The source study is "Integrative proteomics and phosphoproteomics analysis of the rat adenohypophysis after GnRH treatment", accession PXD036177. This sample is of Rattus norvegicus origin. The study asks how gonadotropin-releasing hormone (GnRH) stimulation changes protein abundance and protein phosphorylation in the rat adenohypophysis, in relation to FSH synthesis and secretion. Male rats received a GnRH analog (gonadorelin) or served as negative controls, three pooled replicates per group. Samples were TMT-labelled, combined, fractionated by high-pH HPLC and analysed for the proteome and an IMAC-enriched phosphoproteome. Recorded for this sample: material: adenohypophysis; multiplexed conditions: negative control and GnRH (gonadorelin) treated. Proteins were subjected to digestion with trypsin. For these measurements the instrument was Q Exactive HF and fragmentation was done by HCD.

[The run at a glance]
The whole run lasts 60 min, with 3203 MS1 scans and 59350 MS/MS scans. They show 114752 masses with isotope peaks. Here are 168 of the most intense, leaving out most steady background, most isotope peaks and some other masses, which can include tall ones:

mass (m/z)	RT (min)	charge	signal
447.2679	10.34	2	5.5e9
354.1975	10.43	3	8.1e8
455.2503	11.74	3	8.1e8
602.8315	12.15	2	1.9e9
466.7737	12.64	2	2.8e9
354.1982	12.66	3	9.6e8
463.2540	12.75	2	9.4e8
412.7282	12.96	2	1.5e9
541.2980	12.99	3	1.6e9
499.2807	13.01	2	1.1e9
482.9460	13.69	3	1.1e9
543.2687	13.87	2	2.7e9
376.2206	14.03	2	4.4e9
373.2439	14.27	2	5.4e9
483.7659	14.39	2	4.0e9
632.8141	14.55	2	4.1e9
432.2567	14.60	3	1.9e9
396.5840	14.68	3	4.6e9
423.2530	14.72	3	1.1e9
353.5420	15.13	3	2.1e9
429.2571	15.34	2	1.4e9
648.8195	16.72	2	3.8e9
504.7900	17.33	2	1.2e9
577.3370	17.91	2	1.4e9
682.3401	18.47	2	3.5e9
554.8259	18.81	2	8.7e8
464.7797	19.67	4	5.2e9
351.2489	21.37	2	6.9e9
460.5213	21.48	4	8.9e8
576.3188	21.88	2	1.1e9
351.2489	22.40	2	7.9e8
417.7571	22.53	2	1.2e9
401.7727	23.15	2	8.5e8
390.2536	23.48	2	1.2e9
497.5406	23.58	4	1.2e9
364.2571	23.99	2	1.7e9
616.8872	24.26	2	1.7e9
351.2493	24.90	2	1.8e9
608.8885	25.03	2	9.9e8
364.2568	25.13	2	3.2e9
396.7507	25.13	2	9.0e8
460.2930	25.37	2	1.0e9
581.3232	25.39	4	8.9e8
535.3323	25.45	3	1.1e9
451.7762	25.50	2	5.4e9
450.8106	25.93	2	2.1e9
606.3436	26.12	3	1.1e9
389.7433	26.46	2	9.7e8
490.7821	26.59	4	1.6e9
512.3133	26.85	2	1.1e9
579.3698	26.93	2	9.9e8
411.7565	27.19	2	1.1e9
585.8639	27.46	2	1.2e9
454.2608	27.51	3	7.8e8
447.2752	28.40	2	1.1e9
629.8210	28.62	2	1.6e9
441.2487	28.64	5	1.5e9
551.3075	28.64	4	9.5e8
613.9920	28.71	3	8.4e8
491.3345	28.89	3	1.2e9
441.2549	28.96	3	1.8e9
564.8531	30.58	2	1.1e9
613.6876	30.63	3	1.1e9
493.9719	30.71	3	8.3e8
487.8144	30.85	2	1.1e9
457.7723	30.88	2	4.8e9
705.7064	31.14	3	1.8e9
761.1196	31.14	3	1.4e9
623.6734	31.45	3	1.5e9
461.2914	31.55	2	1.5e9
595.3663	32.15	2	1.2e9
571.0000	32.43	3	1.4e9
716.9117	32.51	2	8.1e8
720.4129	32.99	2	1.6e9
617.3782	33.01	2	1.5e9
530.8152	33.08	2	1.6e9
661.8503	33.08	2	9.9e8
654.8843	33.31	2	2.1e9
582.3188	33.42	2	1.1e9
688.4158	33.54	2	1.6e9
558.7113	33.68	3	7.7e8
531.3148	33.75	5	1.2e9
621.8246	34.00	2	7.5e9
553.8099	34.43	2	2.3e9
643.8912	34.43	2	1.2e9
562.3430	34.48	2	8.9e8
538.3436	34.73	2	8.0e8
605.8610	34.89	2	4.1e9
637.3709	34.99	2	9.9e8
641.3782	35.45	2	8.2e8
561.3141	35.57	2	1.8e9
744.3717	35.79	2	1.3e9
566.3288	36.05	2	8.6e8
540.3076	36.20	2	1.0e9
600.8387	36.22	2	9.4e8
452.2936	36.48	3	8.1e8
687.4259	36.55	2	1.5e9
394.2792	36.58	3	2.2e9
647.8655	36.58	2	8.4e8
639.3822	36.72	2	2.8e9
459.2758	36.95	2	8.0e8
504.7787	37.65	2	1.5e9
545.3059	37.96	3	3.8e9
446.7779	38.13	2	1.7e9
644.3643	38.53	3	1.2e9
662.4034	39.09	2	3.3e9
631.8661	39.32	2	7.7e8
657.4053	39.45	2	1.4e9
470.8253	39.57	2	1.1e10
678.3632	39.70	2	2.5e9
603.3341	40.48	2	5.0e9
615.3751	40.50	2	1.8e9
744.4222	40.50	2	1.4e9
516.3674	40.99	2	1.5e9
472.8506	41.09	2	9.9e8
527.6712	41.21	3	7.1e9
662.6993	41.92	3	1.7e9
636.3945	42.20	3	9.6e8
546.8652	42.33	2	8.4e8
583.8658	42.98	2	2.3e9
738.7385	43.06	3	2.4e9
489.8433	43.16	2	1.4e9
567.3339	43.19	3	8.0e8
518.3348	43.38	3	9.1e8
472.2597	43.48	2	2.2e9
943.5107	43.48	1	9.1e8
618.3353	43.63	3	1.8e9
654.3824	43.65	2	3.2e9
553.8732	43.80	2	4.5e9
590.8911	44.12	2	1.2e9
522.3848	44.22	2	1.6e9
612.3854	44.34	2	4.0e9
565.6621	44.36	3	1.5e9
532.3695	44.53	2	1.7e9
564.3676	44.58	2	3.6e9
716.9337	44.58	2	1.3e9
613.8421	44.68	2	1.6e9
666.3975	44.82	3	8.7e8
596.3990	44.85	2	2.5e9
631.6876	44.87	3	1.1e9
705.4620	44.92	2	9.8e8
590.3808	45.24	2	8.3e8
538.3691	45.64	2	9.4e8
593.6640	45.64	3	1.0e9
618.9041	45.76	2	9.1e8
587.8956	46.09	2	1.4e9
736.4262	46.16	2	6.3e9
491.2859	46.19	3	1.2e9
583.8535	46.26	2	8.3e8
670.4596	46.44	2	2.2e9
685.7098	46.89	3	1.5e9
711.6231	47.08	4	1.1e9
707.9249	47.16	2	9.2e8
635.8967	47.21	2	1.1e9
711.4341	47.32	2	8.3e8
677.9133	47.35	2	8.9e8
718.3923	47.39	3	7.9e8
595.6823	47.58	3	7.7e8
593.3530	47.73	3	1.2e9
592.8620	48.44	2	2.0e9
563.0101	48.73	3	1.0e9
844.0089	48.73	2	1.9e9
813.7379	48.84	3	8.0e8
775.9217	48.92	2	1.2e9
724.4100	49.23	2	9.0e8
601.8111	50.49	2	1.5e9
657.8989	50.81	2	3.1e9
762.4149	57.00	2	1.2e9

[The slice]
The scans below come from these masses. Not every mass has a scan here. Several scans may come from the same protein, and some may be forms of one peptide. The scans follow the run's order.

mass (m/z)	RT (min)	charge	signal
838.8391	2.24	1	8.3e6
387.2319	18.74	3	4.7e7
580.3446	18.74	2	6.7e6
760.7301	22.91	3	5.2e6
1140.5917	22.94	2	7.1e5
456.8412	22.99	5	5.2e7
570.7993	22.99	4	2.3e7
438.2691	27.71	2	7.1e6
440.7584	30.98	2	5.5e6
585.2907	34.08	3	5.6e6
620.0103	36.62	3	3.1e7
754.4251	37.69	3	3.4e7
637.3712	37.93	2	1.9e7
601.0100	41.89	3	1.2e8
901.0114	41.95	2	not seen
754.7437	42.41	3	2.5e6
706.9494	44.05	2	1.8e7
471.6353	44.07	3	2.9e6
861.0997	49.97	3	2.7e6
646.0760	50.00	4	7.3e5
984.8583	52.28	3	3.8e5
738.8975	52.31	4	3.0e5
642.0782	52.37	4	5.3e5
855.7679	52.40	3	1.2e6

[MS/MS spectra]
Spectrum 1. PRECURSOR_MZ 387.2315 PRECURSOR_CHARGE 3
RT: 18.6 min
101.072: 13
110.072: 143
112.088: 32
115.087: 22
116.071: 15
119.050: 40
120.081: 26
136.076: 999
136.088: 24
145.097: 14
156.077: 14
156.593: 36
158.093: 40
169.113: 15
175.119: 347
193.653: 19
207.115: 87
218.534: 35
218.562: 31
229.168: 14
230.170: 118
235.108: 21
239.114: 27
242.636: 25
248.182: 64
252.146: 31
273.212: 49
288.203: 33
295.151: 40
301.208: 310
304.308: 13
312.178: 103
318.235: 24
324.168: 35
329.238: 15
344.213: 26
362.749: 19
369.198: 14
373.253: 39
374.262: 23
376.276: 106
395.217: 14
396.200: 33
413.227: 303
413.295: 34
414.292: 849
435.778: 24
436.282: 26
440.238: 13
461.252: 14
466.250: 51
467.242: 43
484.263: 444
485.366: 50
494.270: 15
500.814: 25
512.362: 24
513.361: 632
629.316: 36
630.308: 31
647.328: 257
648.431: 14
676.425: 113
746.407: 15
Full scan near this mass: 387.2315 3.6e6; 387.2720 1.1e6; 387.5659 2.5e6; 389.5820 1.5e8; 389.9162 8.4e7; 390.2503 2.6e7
Labelled peaks:
ion	m/z
imm. H	110.07
imm. R-NH3	112.09
imm. Y	136.08
y2++	156.59
y1-NH3	158.09
y1	175.12
y3++	207.12
tag ion	230.17
int. YA	235.11
int. TH	239.11
y4++	242.64
a1	273.21
y2-NH3	295.15
b1	301.21
y2	312.18
y5++	324.17
y3-H2O	395.22
y3-NH3	396.20
y3	413.23
b2	414.29
y4-H2O	466.25
y4-NH3	467.24
y4	484.26
a3	485.37
b3	513.36
y5-H2O	629.32
y5	647.33
a4	648.43
b4	676.43
Call: [+229.1629]-AIVYATHR
Reliability: very strong
Other possibilities: none
Source protein: Proteasome subunit beta type-8 (Psmb8, P28064)

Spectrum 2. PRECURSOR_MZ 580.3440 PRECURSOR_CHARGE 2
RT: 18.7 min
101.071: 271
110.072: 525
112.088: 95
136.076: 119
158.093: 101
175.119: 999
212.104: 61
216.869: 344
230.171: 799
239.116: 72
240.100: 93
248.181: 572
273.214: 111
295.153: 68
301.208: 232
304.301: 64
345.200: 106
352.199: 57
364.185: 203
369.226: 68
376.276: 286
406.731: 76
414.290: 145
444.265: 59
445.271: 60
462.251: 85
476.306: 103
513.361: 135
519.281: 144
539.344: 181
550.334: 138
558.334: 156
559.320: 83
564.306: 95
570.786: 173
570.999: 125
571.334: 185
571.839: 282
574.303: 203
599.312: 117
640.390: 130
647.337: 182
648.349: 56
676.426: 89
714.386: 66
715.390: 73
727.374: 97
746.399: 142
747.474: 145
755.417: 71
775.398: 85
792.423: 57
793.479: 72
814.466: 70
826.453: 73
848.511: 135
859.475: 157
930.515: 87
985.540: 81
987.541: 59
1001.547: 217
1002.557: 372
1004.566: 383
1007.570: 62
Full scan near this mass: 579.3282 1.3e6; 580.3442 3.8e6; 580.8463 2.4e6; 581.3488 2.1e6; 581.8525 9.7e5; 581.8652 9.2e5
Same neutral mass as scan 1, in a different charge state and at about the same time. Shared peaks include that scan's b1, b2, b3, b4, y1 and y5.
Labelled peaks:
ion	m/z
imm. H	110.07
imm. R-NH3	112.09
imm. Y	136.08
y1-NH3	158.09
y1	175.12
tag ion	230.17
a1	273.21
y2-NH3	295.15
b1	301.21
b2	414.29
b3	513.36
precursor-H2O++	571.33
precursor-NH3++	571.84
y5	647.34
b4	676.43
y6	746.40
b5	747.47
b6	848.51
y7	859.48
Call: [+229.1629]-AIVYATHR
Reliability: very strong
Other possibilities: none
Source protein: Proteasome subunit beta type-8 (Psmb8, P28064)

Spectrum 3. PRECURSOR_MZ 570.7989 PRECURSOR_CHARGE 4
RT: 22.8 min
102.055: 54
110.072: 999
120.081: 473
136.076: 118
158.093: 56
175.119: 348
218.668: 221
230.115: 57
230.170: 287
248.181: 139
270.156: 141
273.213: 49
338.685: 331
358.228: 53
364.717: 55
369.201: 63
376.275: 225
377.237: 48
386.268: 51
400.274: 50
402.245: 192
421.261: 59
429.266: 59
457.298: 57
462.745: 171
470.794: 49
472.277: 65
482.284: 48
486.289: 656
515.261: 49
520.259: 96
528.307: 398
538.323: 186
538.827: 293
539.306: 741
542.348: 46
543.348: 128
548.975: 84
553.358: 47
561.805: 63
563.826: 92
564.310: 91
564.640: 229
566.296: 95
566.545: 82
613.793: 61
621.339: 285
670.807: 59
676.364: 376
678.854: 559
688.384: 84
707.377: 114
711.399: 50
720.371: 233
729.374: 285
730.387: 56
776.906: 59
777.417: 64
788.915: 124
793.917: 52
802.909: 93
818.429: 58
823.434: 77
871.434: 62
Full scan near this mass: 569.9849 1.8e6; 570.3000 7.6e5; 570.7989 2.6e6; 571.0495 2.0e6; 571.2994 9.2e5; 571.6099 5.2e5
Labelled peaks:
ion	m/z
imm. H	110.07
imm. F	120.08
y1-NH3	158.09
y1	175.12
tag ion	230.17
y4++	270.16
y5++	338.69
b5++	364.72
b1	386.27
y3	402.25
b6++	421.26
y7++	462.75
b7++	470.79
y8++	520.26
b8++	528.31
y4	539.31
b9++	563.83
precursor-H2O++++	566.30
precursor-NH3++++	566.55
b10++	621.34
y11++	670.81
y5	676.36
b11++	678.85
b5-NH3	711.40
b12-H2O++	720.37
b12++	729.37
b13++	802.91
y6	823.43
b14++	871.43
Call: [+229.1629]-RPGTSLVDADDTFHHQVR
Reliability: very strong
Other possibilities: none
Source protein: Emerin (Emd, Q63190)
Likely co-fragmented peptide: [+229.1629]-FPVDENASHLHGR, charge 3, m/z 569.96; its peaks: y3 369.20, y4 482.28, b4 688.38, y7 777.42

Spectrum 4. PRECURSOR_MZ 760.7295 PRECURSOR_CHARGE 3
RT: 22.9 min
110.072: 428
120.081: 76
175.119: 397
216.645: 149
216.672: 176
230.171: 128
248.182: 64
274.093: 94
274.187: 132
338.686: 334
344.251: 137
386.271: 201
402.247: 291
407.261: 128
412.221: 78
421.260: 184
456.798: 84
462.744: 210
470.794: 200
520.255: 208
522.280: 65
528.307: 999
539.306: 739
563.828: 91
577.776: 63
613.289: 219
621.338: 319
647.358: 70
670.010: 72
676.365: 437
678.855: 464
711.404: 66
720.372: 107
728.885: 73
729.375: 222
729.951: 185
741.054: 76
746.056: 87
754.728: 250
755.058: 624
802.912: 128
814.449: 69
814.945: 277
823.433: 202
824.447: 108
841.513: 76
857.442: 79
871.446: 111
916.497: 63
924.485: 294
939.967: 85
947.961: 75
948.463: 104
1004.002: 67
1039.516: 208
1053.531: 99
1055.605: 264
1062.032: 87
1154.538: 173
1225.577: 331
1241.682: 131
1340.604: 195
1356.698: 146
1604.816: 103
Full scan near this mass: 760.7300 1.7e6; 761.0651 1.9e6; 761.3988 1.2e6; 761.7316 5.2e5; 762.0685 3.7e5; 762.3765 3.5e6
Same neutral mass as scan 3, in a different charge state and at about the same time. Recurring here: that scan's y1, y3, y4, y5, y5++, y6, y7++ and y8++.
Labelled peaks:
ion	m/z
imm. H	110.07
imm. F	120.08
y1	175.12
tag ion	230.17
y2	274.19
y5++	338.69
b1	386.27
y3	402.25
y6++	412.22
b6++	421.26
y7++	462.74
b7++	470.79
y8++	520.26
y4-NH3	522.28
b8++	528.31
y4	539.31
b9++	563.83
y9++	577.78
y10++	613.29
b10++	621.34
y5	676.37
b11++	678.86
b5-NH3	711.40
b12-H2O++	720.37
b12++	729.38
precursor-H2O+++	754.73
precursor-NH3+++	755.06
b13++	802.91
y6	823.43
b6	841.51
b14++	871.45
y7	924.49
b15++	939.97
y17++	947.96
y17++ 13C	948.46
b16++	1004.00
y8	1039.52
b17++	1053.53
b8	1055.61
y9	1154.54
y10	1225.58
b10	1241.68
y11	1340.60
b11	1356.70
b13	1604.82
Call: [+229.1629]-RPGTSLVDADDTFHHQVR
Reliability: very strong
Other possibilities: none
Source protein: Emerin (Emd, Q63190)

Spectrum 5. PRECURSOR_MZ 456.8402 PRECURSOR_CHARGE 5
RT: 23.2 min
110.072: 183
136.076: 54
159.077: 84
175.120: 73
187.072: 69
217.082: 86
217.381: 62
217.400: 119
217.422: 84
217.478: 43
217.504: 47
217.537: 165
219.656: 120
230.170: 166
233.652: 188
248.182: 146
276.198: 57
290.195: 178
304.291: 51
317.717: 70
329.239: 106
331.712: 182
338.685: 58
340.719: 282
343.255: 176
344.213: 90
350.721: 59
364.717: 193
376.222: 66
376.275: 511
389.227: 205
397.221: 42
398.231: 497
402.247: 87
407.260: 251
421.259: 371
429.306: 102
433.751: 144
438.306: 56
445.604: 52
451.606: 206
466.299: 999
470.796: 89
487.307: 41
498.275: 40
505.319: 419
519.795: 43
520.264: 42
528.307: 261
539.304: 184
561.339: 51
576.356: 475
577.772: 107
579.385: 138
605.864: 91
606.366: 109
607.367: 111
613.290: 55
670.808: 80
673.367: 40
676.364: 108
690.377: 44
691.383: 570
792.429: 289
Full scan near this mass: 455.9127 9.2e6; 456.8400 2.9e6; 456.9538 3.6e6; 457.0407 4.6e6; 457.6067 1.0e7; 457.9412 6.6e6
The same neutral mass as scan 3, in a different charge state and at about the same time. The peaks in common include scan 3's b8++, y1, y3, y4, y5, y5++, y8++ and y11++.
Labelled peaks:
ion	m/z
imm. H	110.07
y1	175.12
tag ion	230.17
b2-NH3++	233.65
y5++	338.69
b5++	364.72
y3	402.25
b6++	421.26
b2-NH3	466.30
b7++	470.80
b8-NH3++	519.80
y8++	520.26
b8++	528.31
y4	539.30
y9++	577.77
y10++	613.29
y11++	670.81
y5	676.36
Call: [+229.1629]-RPGTSLVDADDTFHHQVR
Reliability: very strong
Other possibilities: none
Source protein: Emerin (Emd, Q63190)
Likely co-fragmented peptide: [+229.1629]-VHLTDAEK[+229.1629], charge 3, m/z 457.61; its peaks: y1 376.28, y2 505.32, y3 576.36, b3 579.39, y4 691.38, y5 792.43

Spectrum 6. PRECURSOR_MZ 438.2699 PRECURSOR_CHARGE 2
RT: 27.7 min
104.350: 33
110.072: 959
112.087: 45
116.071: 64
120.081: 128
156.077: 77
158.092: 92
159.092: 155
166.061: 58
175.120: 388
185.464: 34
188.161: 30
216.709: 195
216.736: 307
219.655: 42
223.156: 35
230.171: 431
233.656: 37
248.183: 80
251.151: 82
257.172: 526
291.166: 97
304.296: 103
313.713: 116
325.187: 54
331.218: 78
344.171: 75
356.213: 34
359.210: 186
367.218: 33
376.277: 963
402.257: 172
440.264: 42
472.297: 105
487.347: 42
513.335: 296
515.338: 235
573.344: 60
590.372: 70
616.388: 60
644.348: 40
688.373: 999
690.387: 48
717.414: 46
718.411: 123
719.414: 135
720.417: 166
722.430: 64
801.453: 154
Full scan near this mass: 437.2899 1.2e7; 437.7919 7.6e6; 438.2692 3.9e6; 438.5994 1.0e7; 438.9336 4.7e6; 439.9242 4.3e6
Labelled peaks: no ion series assigned
Call: no reliable match

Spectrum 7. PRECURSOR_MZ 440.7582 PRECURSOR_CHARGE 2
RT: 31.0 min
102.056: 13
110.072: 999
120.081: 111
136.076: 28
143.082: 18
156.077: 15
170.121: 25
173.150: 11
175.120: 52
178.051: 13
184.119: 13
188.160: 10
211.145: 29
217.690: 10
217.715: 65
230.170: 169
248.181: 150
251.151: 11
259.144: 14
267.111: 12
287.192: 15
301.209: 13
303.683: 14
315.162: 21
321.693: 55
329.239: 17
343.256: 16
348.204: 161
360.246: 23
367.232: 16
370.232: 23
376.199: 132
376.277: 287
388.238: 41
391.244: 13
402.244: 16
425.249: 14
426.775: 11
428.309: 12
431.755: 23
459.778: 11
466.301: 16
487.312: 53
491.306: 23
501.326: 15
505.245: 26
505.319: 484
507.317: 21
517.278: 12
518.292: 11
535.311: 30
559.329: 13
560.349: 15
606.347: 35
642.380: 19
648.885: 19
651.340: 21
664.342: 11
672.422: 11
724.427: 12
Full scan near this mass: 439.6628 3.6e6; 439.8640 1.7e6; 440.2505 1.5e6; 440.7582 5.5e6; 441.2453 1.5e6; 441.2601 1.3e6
Labelled peaks: no ion series assigned
Call: none found

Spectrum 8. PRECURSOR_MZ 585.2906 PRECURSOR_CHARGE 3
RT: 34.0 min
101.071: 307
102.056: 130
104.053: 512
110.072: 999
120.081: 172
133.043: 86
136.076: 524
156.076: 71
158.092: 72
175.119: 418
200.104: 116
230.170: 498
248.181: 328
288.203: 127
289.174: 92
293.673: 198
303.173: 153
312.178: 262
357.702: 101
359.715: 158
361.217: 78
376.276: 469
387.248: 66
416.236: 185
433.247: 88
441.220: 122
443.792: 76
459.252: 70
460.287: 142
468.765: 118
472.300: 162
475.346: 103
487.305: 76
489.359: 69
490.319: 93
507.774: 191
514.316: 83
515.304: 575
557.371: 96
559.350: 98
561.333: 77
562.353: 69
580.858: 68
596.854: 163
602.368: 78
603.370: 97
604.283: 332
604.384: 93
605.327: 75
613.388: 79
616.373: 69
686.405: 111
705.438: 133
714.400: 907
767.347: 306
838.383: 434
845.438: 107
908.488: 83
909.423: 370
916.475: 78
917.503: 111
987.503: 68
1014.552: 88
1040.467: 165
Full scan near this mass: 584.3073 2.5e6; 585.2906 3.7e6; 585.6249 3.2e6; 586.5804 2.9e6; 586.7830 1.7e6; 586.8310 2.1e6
Labelled peaks:
ion	m/z
imm. Q	101.07
imm. E	102.06
imm. M	104.05
imm. H	110.07
imm. Y	136.08
y1-NH3	158.09
y1	175.12
int. AQ	200.10
tag ion	230.17
y2	312.18
b2	416.24
y3	441.22
a3	487.31
b3	515.30
y4	604.28
a5	686.41
b5	714.40
y5	767.35
y6	838.38
b6	845.44
y7	909.42
b7	916.48
b8	987.50
y8	1040.47
Call: [+229.1629]-GEVAQMAAYYEHR
Reliability: very strong
Other possibilities: none
Source protein: Replication factor C subunit 3 (Rfc3, F7F7G0)

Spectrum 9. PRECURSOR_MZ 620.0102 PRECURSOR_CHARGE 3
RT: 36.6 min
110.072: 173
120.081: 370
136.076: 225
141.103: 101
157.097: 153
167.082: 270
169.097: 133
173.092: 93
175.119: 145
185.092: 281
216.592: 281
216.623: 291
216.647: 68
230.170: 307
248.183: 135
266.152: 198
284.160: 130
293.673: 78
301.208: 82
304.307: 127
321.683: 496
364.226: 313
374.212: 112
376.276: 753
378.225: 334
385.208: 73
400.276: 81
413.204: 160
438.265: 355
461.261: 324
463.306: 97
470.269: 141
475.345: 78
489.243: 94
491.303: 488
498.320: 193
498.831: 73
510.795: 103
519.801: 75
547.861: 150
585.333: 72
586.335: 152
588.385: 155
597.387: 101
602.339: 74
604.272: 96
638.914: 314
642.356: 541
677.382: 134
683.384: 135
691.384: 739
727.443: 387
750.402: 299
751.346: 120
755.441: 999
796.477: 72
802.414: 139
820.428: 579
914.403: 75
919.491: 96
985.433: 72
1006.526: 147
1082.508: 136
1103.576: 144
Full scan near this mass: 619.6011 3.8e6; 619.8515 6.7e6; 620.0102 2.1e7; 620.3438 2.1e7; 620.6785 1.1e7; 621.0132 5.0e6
Labelled peaks:
ion	m/z
imm. H	110.07
imm. F	120.08
int. PS-CO	157.10
int. PS-H2O	167.08
int. PS	185.09
tag ion	230.17
int. PSV-H2O	266.15
int. PSV	284.16
b1	301.21
b4++	321.68
y1	376.28
b5++	378.23
int. PSVE	413.20
b2	438.27
b7-H2O++	461.26
b7++	470.27
y2	491.30
b8-H2O++	510.80
b8++	519.80
b3	585.33
y3-H2O	602.34
b4	642.36
y4	691.38
a5	727.44
b5	755.44
y5-H2O	802.41
y5	820.43
y6	919.49
y7	1006.53
y8	1103.58
Call: [+229.1629]-AHFGLPSVEAEDK[+229.1629]
Reliability: very strong
Other possibilities: none
Source protein: AP-1 complex subunit mu-1 (Ap1m1, Q32Q06)

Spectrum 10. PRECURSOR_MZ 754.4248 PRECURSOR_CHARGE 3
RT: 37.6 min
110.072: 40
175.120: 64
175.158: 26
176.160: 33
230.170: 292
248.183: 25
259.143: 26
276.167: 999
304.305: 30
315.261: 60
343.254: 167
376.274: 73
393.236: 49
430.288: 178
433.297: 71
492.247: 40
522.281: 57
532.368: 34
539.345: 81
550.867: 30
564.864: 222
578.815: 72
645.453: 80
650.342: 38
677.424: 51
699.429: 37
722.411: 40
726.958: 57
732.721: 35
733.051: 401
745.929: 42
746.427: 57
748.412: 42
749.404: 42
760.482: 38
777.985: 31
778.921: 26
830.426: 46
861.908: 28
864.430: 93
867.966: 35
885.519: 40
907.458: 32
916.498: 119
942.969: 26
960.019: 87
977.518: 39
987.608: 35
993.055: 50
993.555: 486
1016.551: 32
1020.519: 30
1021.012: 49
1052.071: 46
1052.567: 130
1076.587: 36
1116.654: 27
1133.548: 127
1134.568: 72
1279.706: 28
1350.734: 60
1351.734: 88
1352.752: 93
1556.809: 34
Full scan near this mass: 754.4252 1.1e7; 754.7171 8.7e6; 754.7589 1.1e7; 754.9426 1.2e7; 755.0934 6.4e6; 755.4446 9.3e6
Labelled peaks:
ion	m/z
y1	175.12
tag ion	230.17
y2-NH3	259.14
y2	276.17
a1	315.26
b1	343.25
b2	430.29
y4	492.25
b6++	564.86
b8++	677.42
b9++	726.96
precursor-H2O+++	748.41
y13++	867.97
b12++	885.52
y14++	916.50
y15++	960.02
b14++	993.56
y10	1133.55
Call: [+229.1629]-LSPPFK[+229.1629]PQVTSETDTR
Reliability: very strong
Other possibilities: none
Source protein: RAC-alpha serine/threonine-protein kinase (Akt1, P47196)

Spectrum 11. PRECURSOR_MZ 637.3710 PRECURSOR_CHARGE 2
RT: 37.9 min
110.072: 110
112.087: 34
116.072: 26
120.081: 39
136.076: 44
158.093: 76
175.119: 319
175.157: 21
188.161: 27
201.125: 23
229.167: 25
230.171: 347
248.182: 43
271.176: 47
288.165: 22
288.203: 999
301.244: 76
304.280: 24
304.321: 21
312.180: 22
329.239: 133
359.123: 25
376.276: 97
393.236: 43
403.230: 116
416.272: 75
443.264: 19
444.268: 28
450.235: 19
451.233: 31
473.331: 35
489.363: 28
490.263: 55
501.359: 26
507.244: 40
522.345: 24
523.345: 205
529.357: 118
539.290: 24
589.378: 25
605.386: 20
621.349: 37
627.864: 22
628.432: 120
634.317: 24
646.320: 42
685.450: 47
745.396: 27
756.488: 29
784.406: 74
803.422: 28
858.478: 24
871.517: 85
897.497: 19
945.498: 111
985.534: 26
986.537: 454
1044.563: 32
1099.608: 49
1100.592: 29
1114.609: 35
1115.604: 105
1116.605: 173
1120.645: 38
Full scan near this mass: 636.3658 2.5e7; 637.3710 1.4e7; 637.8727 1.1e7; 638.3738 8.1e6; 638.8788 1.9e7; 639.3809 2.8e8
Labelled peaks:
ion	m/z
imm. R-NH3	112.09
y1-NH3	158.09
y1	175.12
int. SL	201.13
tag ion	230.17
y2-NH3	271.18
y2	288.20
a1	301.24
b1	329.24
int. GADD	359.12
y3	403.23
b2	416.27
a3	501.36
b3	529.36
b4	628.43
y6	646.32
b5	685.45
y7	745.40
b6	756.49
y8	858.48
b7	871.52
y9	945.50
b8	986.54
b9	1099.61
Call: [+229.1629]-VSLVGADDLR
Reliability: very strong
Other possibilities: none
Source protein: Scribble planar cell polarity protein (Scrib, A0ABK0LKA1)

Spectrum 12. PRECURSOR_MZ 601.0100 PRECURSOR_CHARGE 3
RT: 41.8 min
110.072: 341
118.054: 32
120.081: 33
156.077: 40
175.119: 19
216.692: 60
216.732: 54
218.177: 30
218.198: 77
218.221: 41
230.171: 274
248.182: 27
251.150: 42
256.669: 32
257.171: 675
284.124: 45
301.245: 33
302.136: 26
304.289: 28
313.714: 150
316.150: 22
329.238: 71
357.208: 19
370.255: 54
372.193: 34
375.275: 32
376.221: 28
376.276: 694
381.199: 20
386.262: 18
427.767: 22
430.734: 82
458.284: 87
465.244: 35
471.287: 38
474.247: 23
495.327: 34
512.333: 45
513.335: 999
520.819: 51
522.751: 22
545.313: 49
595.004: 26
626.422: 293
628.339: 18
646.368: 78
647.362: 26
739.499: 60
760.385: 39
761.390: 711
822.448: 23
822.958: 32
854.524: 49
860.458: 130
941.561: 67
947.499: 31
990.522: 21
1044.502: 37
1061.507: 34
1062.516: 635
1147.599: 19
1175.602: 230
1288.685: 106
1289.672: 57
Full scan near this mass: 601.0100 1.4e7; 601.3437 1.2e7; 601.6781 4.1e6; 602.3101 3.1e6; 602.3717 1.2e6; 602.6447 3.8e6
Labelled peaks:
ion	m/z
imm. H	110.07
tag ion	230.17
int. LH	251.15
y2++	257.17
int. DVS-H2O	284.12
a1	301.25
int. DVS	302.14
y3++	313.71
int. TDV	316.15
b1	329.24
y4++	370.26
y1	376.28
y5++	427.77
b2	458.28
y6++	471.29
y2-H2O	495.33
y2	513.34
y7++	520.82
b3	545.31
precursor-H2O+++	595.00
y3	626.42
b4	646.37
y4	739.50
b5	761.39
y5	854.52
b6	860.46
y6	941.56
b7	947.50
b8-H2O	1044.50
b8	1062.52
a9	1147.60
b9	1175.60
b10	1288.69
Call: [+229.1629]-VESTDVSDLLHK[+229.1629]
Reliability: very strong
Other possibilities: none
Source protein: Proteasome subunit beta type-8 (Psmb8, P28064)

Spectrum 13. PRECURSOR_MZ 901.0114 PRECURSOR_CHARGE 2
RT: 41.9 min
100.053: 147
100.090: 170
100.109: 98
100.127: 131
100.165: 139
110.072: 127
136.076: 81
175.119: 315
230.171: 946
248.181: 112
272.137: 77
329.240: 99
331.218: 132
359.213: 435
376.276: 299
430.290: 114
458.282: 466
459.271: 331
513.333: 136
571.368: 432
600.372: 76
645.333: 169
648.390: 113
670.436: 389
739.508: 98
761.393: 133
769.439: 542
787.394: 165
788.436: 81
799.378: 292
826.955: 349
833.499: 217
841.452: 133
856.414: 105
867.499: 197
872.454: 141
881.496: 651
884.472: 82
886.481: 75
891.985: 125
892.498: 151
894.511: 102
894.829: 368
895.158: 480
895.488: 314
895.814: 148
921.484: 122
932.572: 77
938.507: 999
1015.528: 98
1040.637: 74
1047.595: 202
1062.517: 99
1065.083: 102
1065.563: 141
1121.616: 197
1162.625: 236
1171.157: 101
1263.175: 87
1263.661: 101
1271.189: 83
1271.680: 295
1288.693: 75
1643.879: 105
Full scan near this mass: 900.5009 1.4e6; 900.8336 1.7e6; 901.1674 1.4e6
Same neutral mass as scan 12, in a different charge state and at about the same time. Shared peaks include that scan's b1, b2, b5, b8, b10, y1, y2 and y4.
Labelled peaks:
ion	m/z
imm. H	110.07
tag ion	230.17
b1	329.24
y1	376.28
a2	430.29
b2	458.28
y2	513.33
y4	739.51
b5	761.39
precursor-NH3++	892.50
y7	1040.64
b8	1062.52
b10	1288.69
Call: [+229.1629]-VESTDVSDLLHK[+229.1629]
Reliability: strong
Other possibilities: none
Source protein: Proteasome subunit beta type-8 (Psmb8, P28064)

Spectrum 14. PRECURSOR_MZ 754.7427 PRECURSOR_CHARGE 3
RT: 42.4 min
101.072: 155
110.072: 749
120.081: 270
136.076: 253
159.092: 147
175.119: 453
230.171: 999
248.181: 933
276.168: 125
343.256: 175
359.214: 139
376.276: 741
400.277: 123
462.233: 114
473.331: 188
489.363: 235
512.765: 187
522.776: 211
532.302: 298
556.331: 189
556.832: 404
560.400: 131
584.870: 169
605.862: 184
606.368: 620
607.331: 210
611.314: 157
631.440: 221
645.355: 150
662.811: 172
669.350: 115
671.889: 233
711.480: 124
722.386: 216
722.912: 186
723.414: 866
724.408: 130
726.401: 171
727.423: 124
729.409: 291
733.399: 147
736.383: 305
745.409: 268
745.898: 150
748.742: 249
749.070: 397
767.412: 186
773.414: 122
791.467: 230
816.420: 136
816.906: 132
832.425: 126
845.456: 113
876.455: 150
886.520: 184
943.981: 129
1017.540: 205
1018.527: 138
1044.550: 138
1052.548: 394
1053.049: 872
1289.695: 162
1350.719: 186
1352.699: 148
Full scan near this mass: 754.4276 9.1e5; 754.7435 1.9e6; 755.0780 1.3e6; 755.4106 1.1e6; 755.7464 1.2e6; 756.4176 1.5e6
Labelled peaks: no ion series assigned
Call: unassigned

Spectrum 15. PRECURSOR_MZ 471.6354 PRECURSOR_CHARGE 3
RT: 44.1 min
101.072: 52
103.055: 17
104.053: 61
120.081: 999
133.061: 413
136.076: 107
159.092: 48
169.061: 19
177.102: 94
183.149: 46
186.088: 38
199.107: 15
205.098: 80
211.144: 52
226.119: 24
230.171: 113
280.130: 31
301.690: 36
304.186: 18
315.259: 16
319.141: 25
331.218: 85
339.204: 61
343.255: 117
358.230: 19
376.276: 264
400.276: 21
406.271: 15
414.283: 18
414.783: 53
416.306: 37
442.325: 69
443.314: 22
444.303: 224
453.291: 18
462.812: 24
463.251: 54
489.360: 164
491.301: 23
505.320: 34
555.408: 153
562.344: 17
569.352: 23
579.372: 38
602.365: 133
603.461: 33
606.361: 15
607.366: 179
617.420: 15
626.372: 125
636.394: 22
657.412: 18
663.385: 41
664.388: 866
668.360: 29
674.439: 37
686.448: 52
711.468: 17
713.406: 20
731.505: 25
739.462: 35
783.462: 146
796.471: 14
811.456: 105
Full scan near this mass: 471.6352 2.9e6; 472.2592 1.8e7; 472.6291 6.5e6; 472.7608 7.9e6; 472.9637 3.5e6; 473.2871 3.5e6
Labelled peaks:
ion	m/z
imm. Q	101.07
tag ion	230.17
a1	315.26
b1	343.26
y1	376.28
y2	489.36
b3	569.35
y3	617.42
b4	626.37
y4-NH3	657.41
y4	674.44
b5	739.46
b6	796.47
Call: [+229.1629]-LPEGIGQLK[+229.1629]
Reliability: strong
Other possibilities: none
Source protein: Scribble planar cell polarity protein (Scrib, A0ABK0LKA1)
Likely co-fragmented peptide: [+229.1629]-TLYGFGG, charge 2, m/z 472.26; its peaks: y2 133.06, y3 280.13, b2 444.30, b3 607.37, b4 664.39, b5 811.46

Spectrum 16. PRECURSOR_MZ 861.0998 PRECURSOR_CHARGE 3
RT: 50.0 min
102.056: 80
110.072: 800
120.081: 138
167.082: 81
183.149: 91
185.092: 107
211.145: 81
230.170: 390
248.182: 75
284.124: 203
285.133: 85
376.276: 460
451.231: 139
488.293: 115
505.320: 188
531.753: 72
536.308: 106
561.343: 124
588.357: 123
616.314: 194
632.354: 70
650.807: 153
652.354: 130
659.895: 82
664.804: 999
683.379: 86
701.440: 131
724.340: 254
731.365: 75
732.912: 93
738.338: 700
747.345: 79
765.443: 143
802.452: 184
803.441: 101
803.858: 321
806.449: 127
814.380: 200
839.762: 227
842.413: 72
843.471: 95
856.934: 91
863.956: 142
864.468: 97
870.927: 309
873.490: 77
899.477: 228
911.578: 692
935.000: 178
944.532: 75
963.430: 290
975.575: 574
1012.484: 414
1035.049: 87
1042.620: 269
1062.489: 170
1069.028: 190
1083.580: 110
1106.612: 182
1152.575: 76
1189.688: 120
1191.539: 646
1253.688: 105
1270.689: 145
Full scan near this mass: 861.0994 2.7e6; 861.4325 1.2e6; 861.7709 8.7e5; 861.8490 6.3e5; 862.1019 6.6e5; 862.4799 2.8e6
Labelled peaks:
ion	m/z
imm. E	102.06
imm. H	110.07
imm. F	120.08
int. PI-CO	183.15
int. PI	211.15
tag ion	230.17
int. HF	285.13
y1	376.28
y6++	488.29
y2	505.32
y3-CH4SO	588.36
b4	616.31
y3	652.35
b10++	664.80
y4-CH4SO	701.44
b11++	738.34
y4	765.44
b12++	803.86
precursor-CH4SO+++	839.76
y6-CH4SO	911.58
b7	963.43
y6	975.58
y7-CH4SO	1042.62
b8	1062.49
y7	1106.61
y8-CH4SO	1189.69
b9	1191.54
y8	1253.69
Call: [+229.1629]-GDVDMSEVEHFMPILM[+15.9949]EK[+229.1629]
Reliability: very strong
Other possibilities: none
Source protein: AP-1 complex subunit mu-1 (Ap1m1, Q32Q06)

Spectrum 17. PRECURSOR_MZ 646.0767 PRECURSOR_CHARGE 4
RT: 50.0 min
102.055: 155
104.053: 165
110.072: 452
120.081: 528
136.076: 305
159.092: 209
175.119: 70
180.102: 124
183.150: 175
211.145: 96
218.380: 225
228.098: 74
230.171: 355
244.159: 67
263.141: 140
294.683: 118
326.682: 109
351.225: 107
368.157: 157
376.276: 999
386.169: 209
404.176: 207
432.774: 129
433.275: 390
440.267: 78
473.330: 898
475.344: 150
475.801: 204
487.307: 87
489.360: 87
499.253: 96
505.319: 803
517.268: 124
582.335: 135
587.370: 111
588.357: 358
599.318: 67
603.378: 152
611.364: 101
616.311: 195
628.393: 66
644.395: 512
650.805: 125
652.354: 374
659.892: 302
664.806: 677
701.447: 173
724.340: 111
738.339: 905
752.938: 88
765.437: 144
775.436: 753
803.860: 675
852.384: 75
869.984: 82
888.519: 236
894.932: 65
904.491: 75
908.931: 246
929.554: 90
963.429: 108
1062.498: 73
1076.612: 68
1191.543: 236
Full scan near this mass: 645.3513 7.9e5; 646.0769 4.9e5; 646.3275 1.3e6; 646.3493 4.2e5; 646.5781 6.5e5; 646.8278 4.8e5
Same neutral mass as scan 16, at another charge and at about the same time. The peaks in common include that scan's b9, b10++, b11++, b12++, y1, y2, y3 and y4.
Labelled peaks:
ion	m/z
imm. E	102.06
imm. M	104.05
imm. H	110.07
imm. F	120.08
int. PI-CO	183.15
int. PI	211.15
tag ion	230.17
y2-H2O++	244.16
y3-CH4SO++	294.68
y3++	326.68
y1	376.28
y2-H2O	487.31
y2	505.32
y3-CH4SO	588.36
b4	616.31
y3	652.35
b10++	664.81
b11++	738.34
y4	765.44
b12++	803.86
b13++	852.38
b14++	908.93
b7	963.43
b8	1062.50
b9	1191.54
Call: [+229.1629]-GDVDMSEVEHFMPILM[+15.9949]EK[+229.1629]
Reliability: very strong
Other possibilities: none
Source protein: AP-1 complex subunit mu-1 (Ap1m1, Q32Q06)

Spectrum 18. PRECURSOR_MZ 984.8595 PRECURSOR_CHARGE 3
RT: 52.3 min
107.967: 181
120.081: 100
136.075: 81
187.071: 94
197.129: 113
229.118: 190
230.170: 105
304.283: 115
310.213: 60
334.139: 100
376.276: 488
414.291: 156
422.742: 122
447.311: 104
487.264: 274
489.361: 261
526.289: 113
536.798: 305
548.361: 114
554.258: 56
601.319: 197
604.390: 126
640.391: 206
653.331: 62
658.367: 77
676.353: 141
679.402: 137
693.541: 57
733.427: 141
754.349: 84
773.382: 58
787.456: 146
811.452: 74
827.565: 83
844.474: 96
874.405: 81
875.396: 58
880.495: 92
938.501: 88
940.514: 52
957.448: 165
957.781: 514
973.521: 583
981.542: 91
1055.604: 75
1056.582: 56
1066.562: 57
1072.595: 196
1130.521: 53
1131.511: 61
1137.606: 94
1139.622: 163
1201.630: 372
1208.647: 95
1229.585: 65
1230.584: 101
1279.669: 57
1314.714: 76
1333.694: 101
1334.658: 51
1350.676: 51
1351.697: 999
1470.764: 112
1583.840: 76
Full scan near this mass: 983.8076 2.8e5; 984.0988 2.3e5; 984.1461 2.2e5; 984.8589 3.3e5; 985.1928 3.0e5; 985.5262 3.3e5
Labelled peaks:
ion	m/z
imm. F	120.08
int. GE	187.07
int. EV	229.12
tag ion	230.17
int. EFG	334.14
y1	376.28
b2	414.29
y2	489.36
y3	604.39
b4	640.39
y10++	676.35
y4	733.43
b5	787.46
b6	844.47
y5	880.50
b7	973.52
y6	981.54
b8	1072.60
y8	1139.62
b9	1201.63
b10	1314.71
y10-H2O	1333.69
y10-NH3	1334.66
y10	1351.70
b12-H2O	1470.76
b13-H2O	1583.84
Call: [+229.1629]-ALPEFGEVEISSLPDGTTFEDIK[+229.1629]
Reliability: very strong
Other possibilities: none
Source protein: Transcription factor RFX3 (Rfx3, A0A8I6AF97)

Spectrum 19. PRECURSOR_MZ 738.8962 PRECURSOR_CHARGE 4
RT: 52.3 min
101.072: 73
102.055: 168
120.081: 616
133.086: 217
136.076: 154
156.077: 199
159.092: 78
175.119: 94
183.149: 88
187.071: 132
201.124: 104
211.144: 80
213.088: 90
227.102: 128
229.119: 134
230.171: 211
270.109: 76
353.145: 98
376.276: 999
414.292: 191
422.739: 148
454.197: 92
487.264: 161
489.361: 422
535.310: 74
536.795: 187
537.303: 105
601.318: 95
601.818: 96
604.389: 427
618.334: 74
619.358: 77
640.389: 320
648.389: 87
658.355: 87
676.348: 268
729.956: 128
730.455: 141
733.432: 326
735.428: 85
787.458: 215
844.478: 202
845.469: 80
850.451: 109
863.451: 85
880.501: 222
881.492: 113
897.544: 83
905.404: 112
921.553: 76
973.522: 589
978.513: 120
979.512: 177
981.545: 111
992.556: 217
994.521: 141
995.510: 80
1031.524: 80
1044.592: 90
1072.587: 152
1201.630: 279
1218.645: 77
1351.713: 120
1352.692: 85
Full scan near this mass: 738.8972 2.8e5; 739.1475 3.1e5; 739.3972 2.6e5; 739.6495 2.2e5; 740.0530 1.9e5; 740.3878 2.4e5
The same neutral mass as scan 18, at another charge and at about the same time. Recurring here: that scan's b9, y1, y2, y3, y4, y5, y6 and y10++.
Labelled peaks:
ion	m/z
imm. E	102.06
imm. F	120.08
int. LP-CO	183.15
int. GE	187.07
int. IS	201.12
int. LP	211.14
int. PD	213.09
int. PE	227.10
int. EV	229.12
tag ion	230.17
int. PDG	270.11
y1	376.28
b2	414.29
y2	489.36
y3	604.39
b4	640.39
y10++	676.35
y4	733.43
b5	787.46
b6	844.48
y5	880.50
b7	973.52
y6	981.55
a8	1044.59
b8	1072.59
b9	1201.63
Call: [+229.1629]-ALPEFGEVEISSLPDGTTFEDIK[+229.1629]
Reliability: very strong
Other possibilities: none
Source protein: Transcription factor RFX3 (Rfx3, A0A8I6AF97)

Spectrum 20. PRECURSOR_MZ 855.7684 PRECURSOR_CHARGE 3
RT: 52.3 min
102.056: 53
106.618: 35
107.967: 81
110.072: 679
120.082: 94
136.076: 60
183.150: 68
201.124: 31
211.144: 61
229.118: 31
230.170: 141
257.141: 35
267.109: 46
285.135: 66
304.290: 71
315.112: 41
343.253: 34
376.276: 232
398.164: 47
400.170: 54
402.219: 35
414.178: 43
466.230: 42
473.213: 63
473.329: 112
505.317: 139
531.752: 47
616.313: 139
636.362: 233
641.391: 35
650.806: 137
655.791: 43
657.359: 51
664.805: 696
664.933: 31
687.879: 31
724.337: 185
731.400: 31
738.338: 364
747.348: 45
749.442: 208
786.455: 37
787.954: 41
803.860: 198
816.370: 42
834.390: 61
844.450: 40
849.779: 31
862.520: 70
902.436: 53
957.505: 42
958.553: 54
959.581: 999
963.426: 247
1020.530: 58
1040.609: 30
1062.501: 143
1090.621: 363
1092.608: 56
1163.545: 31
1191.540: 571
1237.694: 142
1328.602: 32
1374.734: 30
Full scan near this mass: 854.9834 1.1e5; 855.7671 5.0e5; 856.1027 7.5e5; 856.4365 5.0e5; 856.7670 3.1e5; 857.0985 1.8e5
Against scan 16, this peptide measures about 15.99 Da lighter. The peaks in common include that scan's b7, b8, b9, b10++, b11++, b12++, y1 and y2. Shifted by that mass: scan 16's y3 to 636.36, y4 to 749.44, y6 to 959.58, y7 to 1090.62, y8 to 1237.69.
Labelled peaks:
ion	m/z
imm. E	102.06
imm. H	110.07
imm. F	120.08
int. PI-CO	183.15
int. EV-CO	201.12
int. PI	211.14
int. EV	229.12
tag ion	230.17
int. HF-CO	257.14
int. EH	267.11
int. HF	285.14
y1	376.28
b2	402.22
int. EHF	414.18
y2	505.32
b4	616.31
y3	636.36
b10-H2O++	655.79
b10++	664.81
y9++	687.88
b11++	738.34
b5	747.35
y4	749.44
b12++	803.86
b6-H2O	816.37
b6	834.39
y5	862.52
y6	959.58
b7	963.43
b8	1062.50
y7	1090.62
a9	1163.55
b9	1191.54
y8	1237.69
b10	1328.60
y9	1374.73
Call: [+229.1629]-GDVDMSEVEHFMPILMEK[+229.1629]
Reliability: very strong
Other possibilities: none
Source protein: AP-1 complex subunit mu-1 (Ap1m1, Q32Q06)

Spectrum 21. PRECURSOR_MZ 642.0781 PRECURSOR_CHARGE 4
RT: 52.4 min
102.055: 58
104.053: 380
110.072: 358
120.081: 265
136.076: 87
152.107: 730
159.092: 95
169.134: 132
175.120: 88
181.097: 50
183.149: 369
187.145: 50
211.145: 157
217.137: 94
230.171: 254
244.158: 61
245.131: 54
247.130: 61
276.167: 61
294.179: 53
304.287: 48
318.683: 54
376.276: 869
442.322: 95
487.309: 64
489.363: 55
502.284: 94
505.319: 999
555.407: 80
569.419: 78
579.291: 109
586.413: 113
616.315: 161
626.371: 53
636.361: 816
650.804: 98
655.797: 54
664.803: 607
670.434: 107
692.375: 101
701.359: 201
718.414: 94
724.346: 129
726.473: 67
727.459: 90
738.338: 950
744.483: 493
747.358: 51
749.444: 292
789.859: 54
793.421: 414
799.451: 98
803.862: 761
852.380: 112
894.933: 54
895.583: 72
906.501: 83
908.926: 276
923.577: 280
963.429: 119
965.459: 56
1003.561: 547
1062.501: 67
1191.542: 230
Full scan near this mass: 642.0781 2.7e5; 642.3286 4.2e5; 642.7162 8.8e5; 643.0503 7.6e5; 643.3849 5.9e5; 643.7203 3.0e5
The same neutral mass as scan 20, at another charge and at about the same time. Recurring here: that scan's b9, b10++, b11++, b12++, y1, y2, y3 and y4.
Labelled peaks:
ion	m/z
imm. E	102.06
imm. M	104.05
imm. H	110.07
imm. F	120.08
int. PI-CO	183.15
int. PI	211.15
int. LM-CO	217.14
tag ion	230.17
y2-H2O++	244.16
int. LM	245.13
y3++	318.68
y1	376.28
y2-H2O	487.31
y2	505.32
b4	616.32
y3	636.36
b10-H2O++	655.80
b10++	664.80
b11++	738.34
b5	747.36
y4	749.44
y11-NH3++	793.42
b12++	803.86
b13++	852.38
b14++	908.93
b7	963.43
b8	1062.50
b9	1191.54
Call: [+229.1629]-GDVDMSEVEHFMPILMEK[+229.1629]
Reliability: very strong
Other possibilities: none
Source protein: AP-1 complex subunit mu-1 (Ap1m1, Q32Q06)

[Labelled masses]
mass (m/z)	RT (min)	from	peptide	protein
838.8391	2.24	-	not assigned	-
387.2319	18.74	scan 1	[+229.1629]-AIVYATHR	Psmb8
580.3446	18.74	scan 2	[+229.1629]-AIVYATHR	Psmb8
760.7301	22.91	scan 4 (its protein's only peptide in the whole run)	[+229.1629]-RPGTSLVDADDTFHHQVR	Emd (rests on one peptide)
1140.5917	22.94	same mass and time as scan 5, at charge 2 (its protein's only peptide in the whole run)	[+229.1629]-RPGTSLVDADDTFHHQVR	Emd (rests on one peptide)
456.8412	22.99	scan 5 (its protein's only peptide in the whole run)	[+229.1629]-RPGTSLVDADDTFHHQVR	Emd (rests on one peptide)
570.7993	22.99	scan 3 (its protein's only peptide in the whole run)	[+229.1629]-RPGTSLVDADDTFHHQVR	Emd (rests on one peptide)
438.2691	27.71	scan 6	not assigned	-
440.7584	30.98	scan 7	not assigned	-
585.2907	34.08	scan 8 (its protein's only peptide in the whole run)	[+229.1629]-GEVAQMAAYYEHR	Rfc3 (rests on one peptide)
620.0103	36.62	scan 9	[+229.1629]-AHFGLPSVEAEDK[+229.1629]	Ap1m1
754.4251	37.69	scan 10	[+229.1629]-LSPPFK[+229.1629]PQVTSETDTR	Akt1
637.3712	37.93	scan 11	[+229.1629]-VSLVGADDLR	Scrib
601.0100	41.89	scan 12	[+229.1629]-VESTDVSDLLHK[+229.1629]	Psmb8
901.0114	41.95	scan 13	[+229.1629]-VESTDVSDLLHK[+229.1629]	Psmb8
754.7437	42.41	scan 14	not assigned	-
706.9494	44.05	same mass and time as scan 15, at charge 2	[+229.1629]-LPEGIGQLK[+229.1629]	Scrib
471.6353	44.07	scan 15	[+229.1629]-LPEGIGQLK[+229.1629]	Scrib
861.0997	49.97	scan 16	[+229.1629]-GDVDMSEVEHFMPILM[+15.9949]EK[+229.1629]	Ap1m1
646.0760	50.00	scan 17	[+229.1629]-GDVDMSEVEHFMPILM[+15.9949]EK[+229.1629]	Ap1m1
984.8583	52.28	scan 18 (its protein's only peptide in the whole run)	[+229.1629]-ALPEFGEVEISSLPDGTTFEDIK[+229.1629]	Rfx3 (rests on one peptide)
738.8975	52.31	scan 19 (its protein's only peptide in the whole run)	[+229.1629]-ALPEFGEVEISSLPDGTTFEDIK[+229.1629]	Rfx3 (rests on one peptide)
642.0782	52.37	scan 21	[+229.1629]-GDVDMSEVEHFMPILMEK[+229.1629]	Ap1m1
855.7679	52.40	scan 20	[+229.1629]-GDVDMSEVEHFMPILMEK[+229.1629]	Ap1m1

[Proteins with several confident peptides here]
- Scans 1, 2, 12 and 13: 2 peptides of Proteasome subunit beta type-8 (Psmb8, P28064). These scans cover residues 231-238 and 259-270 of its 276 residues.
- Scans 9, 16, 17, 20 and 21: 2 peptides of AP-1 complex subunit mu-1 (Ap1m1, Q32Q06). These scans cover residues 23-40 and 358-370 of its 423 residues.
- Scans 11 and 15: 2 peptides of Scribble planar cell polarity protein (Scrib, A0ABK0LKA1). These scans cover residues 258-266 and 1386-1395 of its 1663 residues.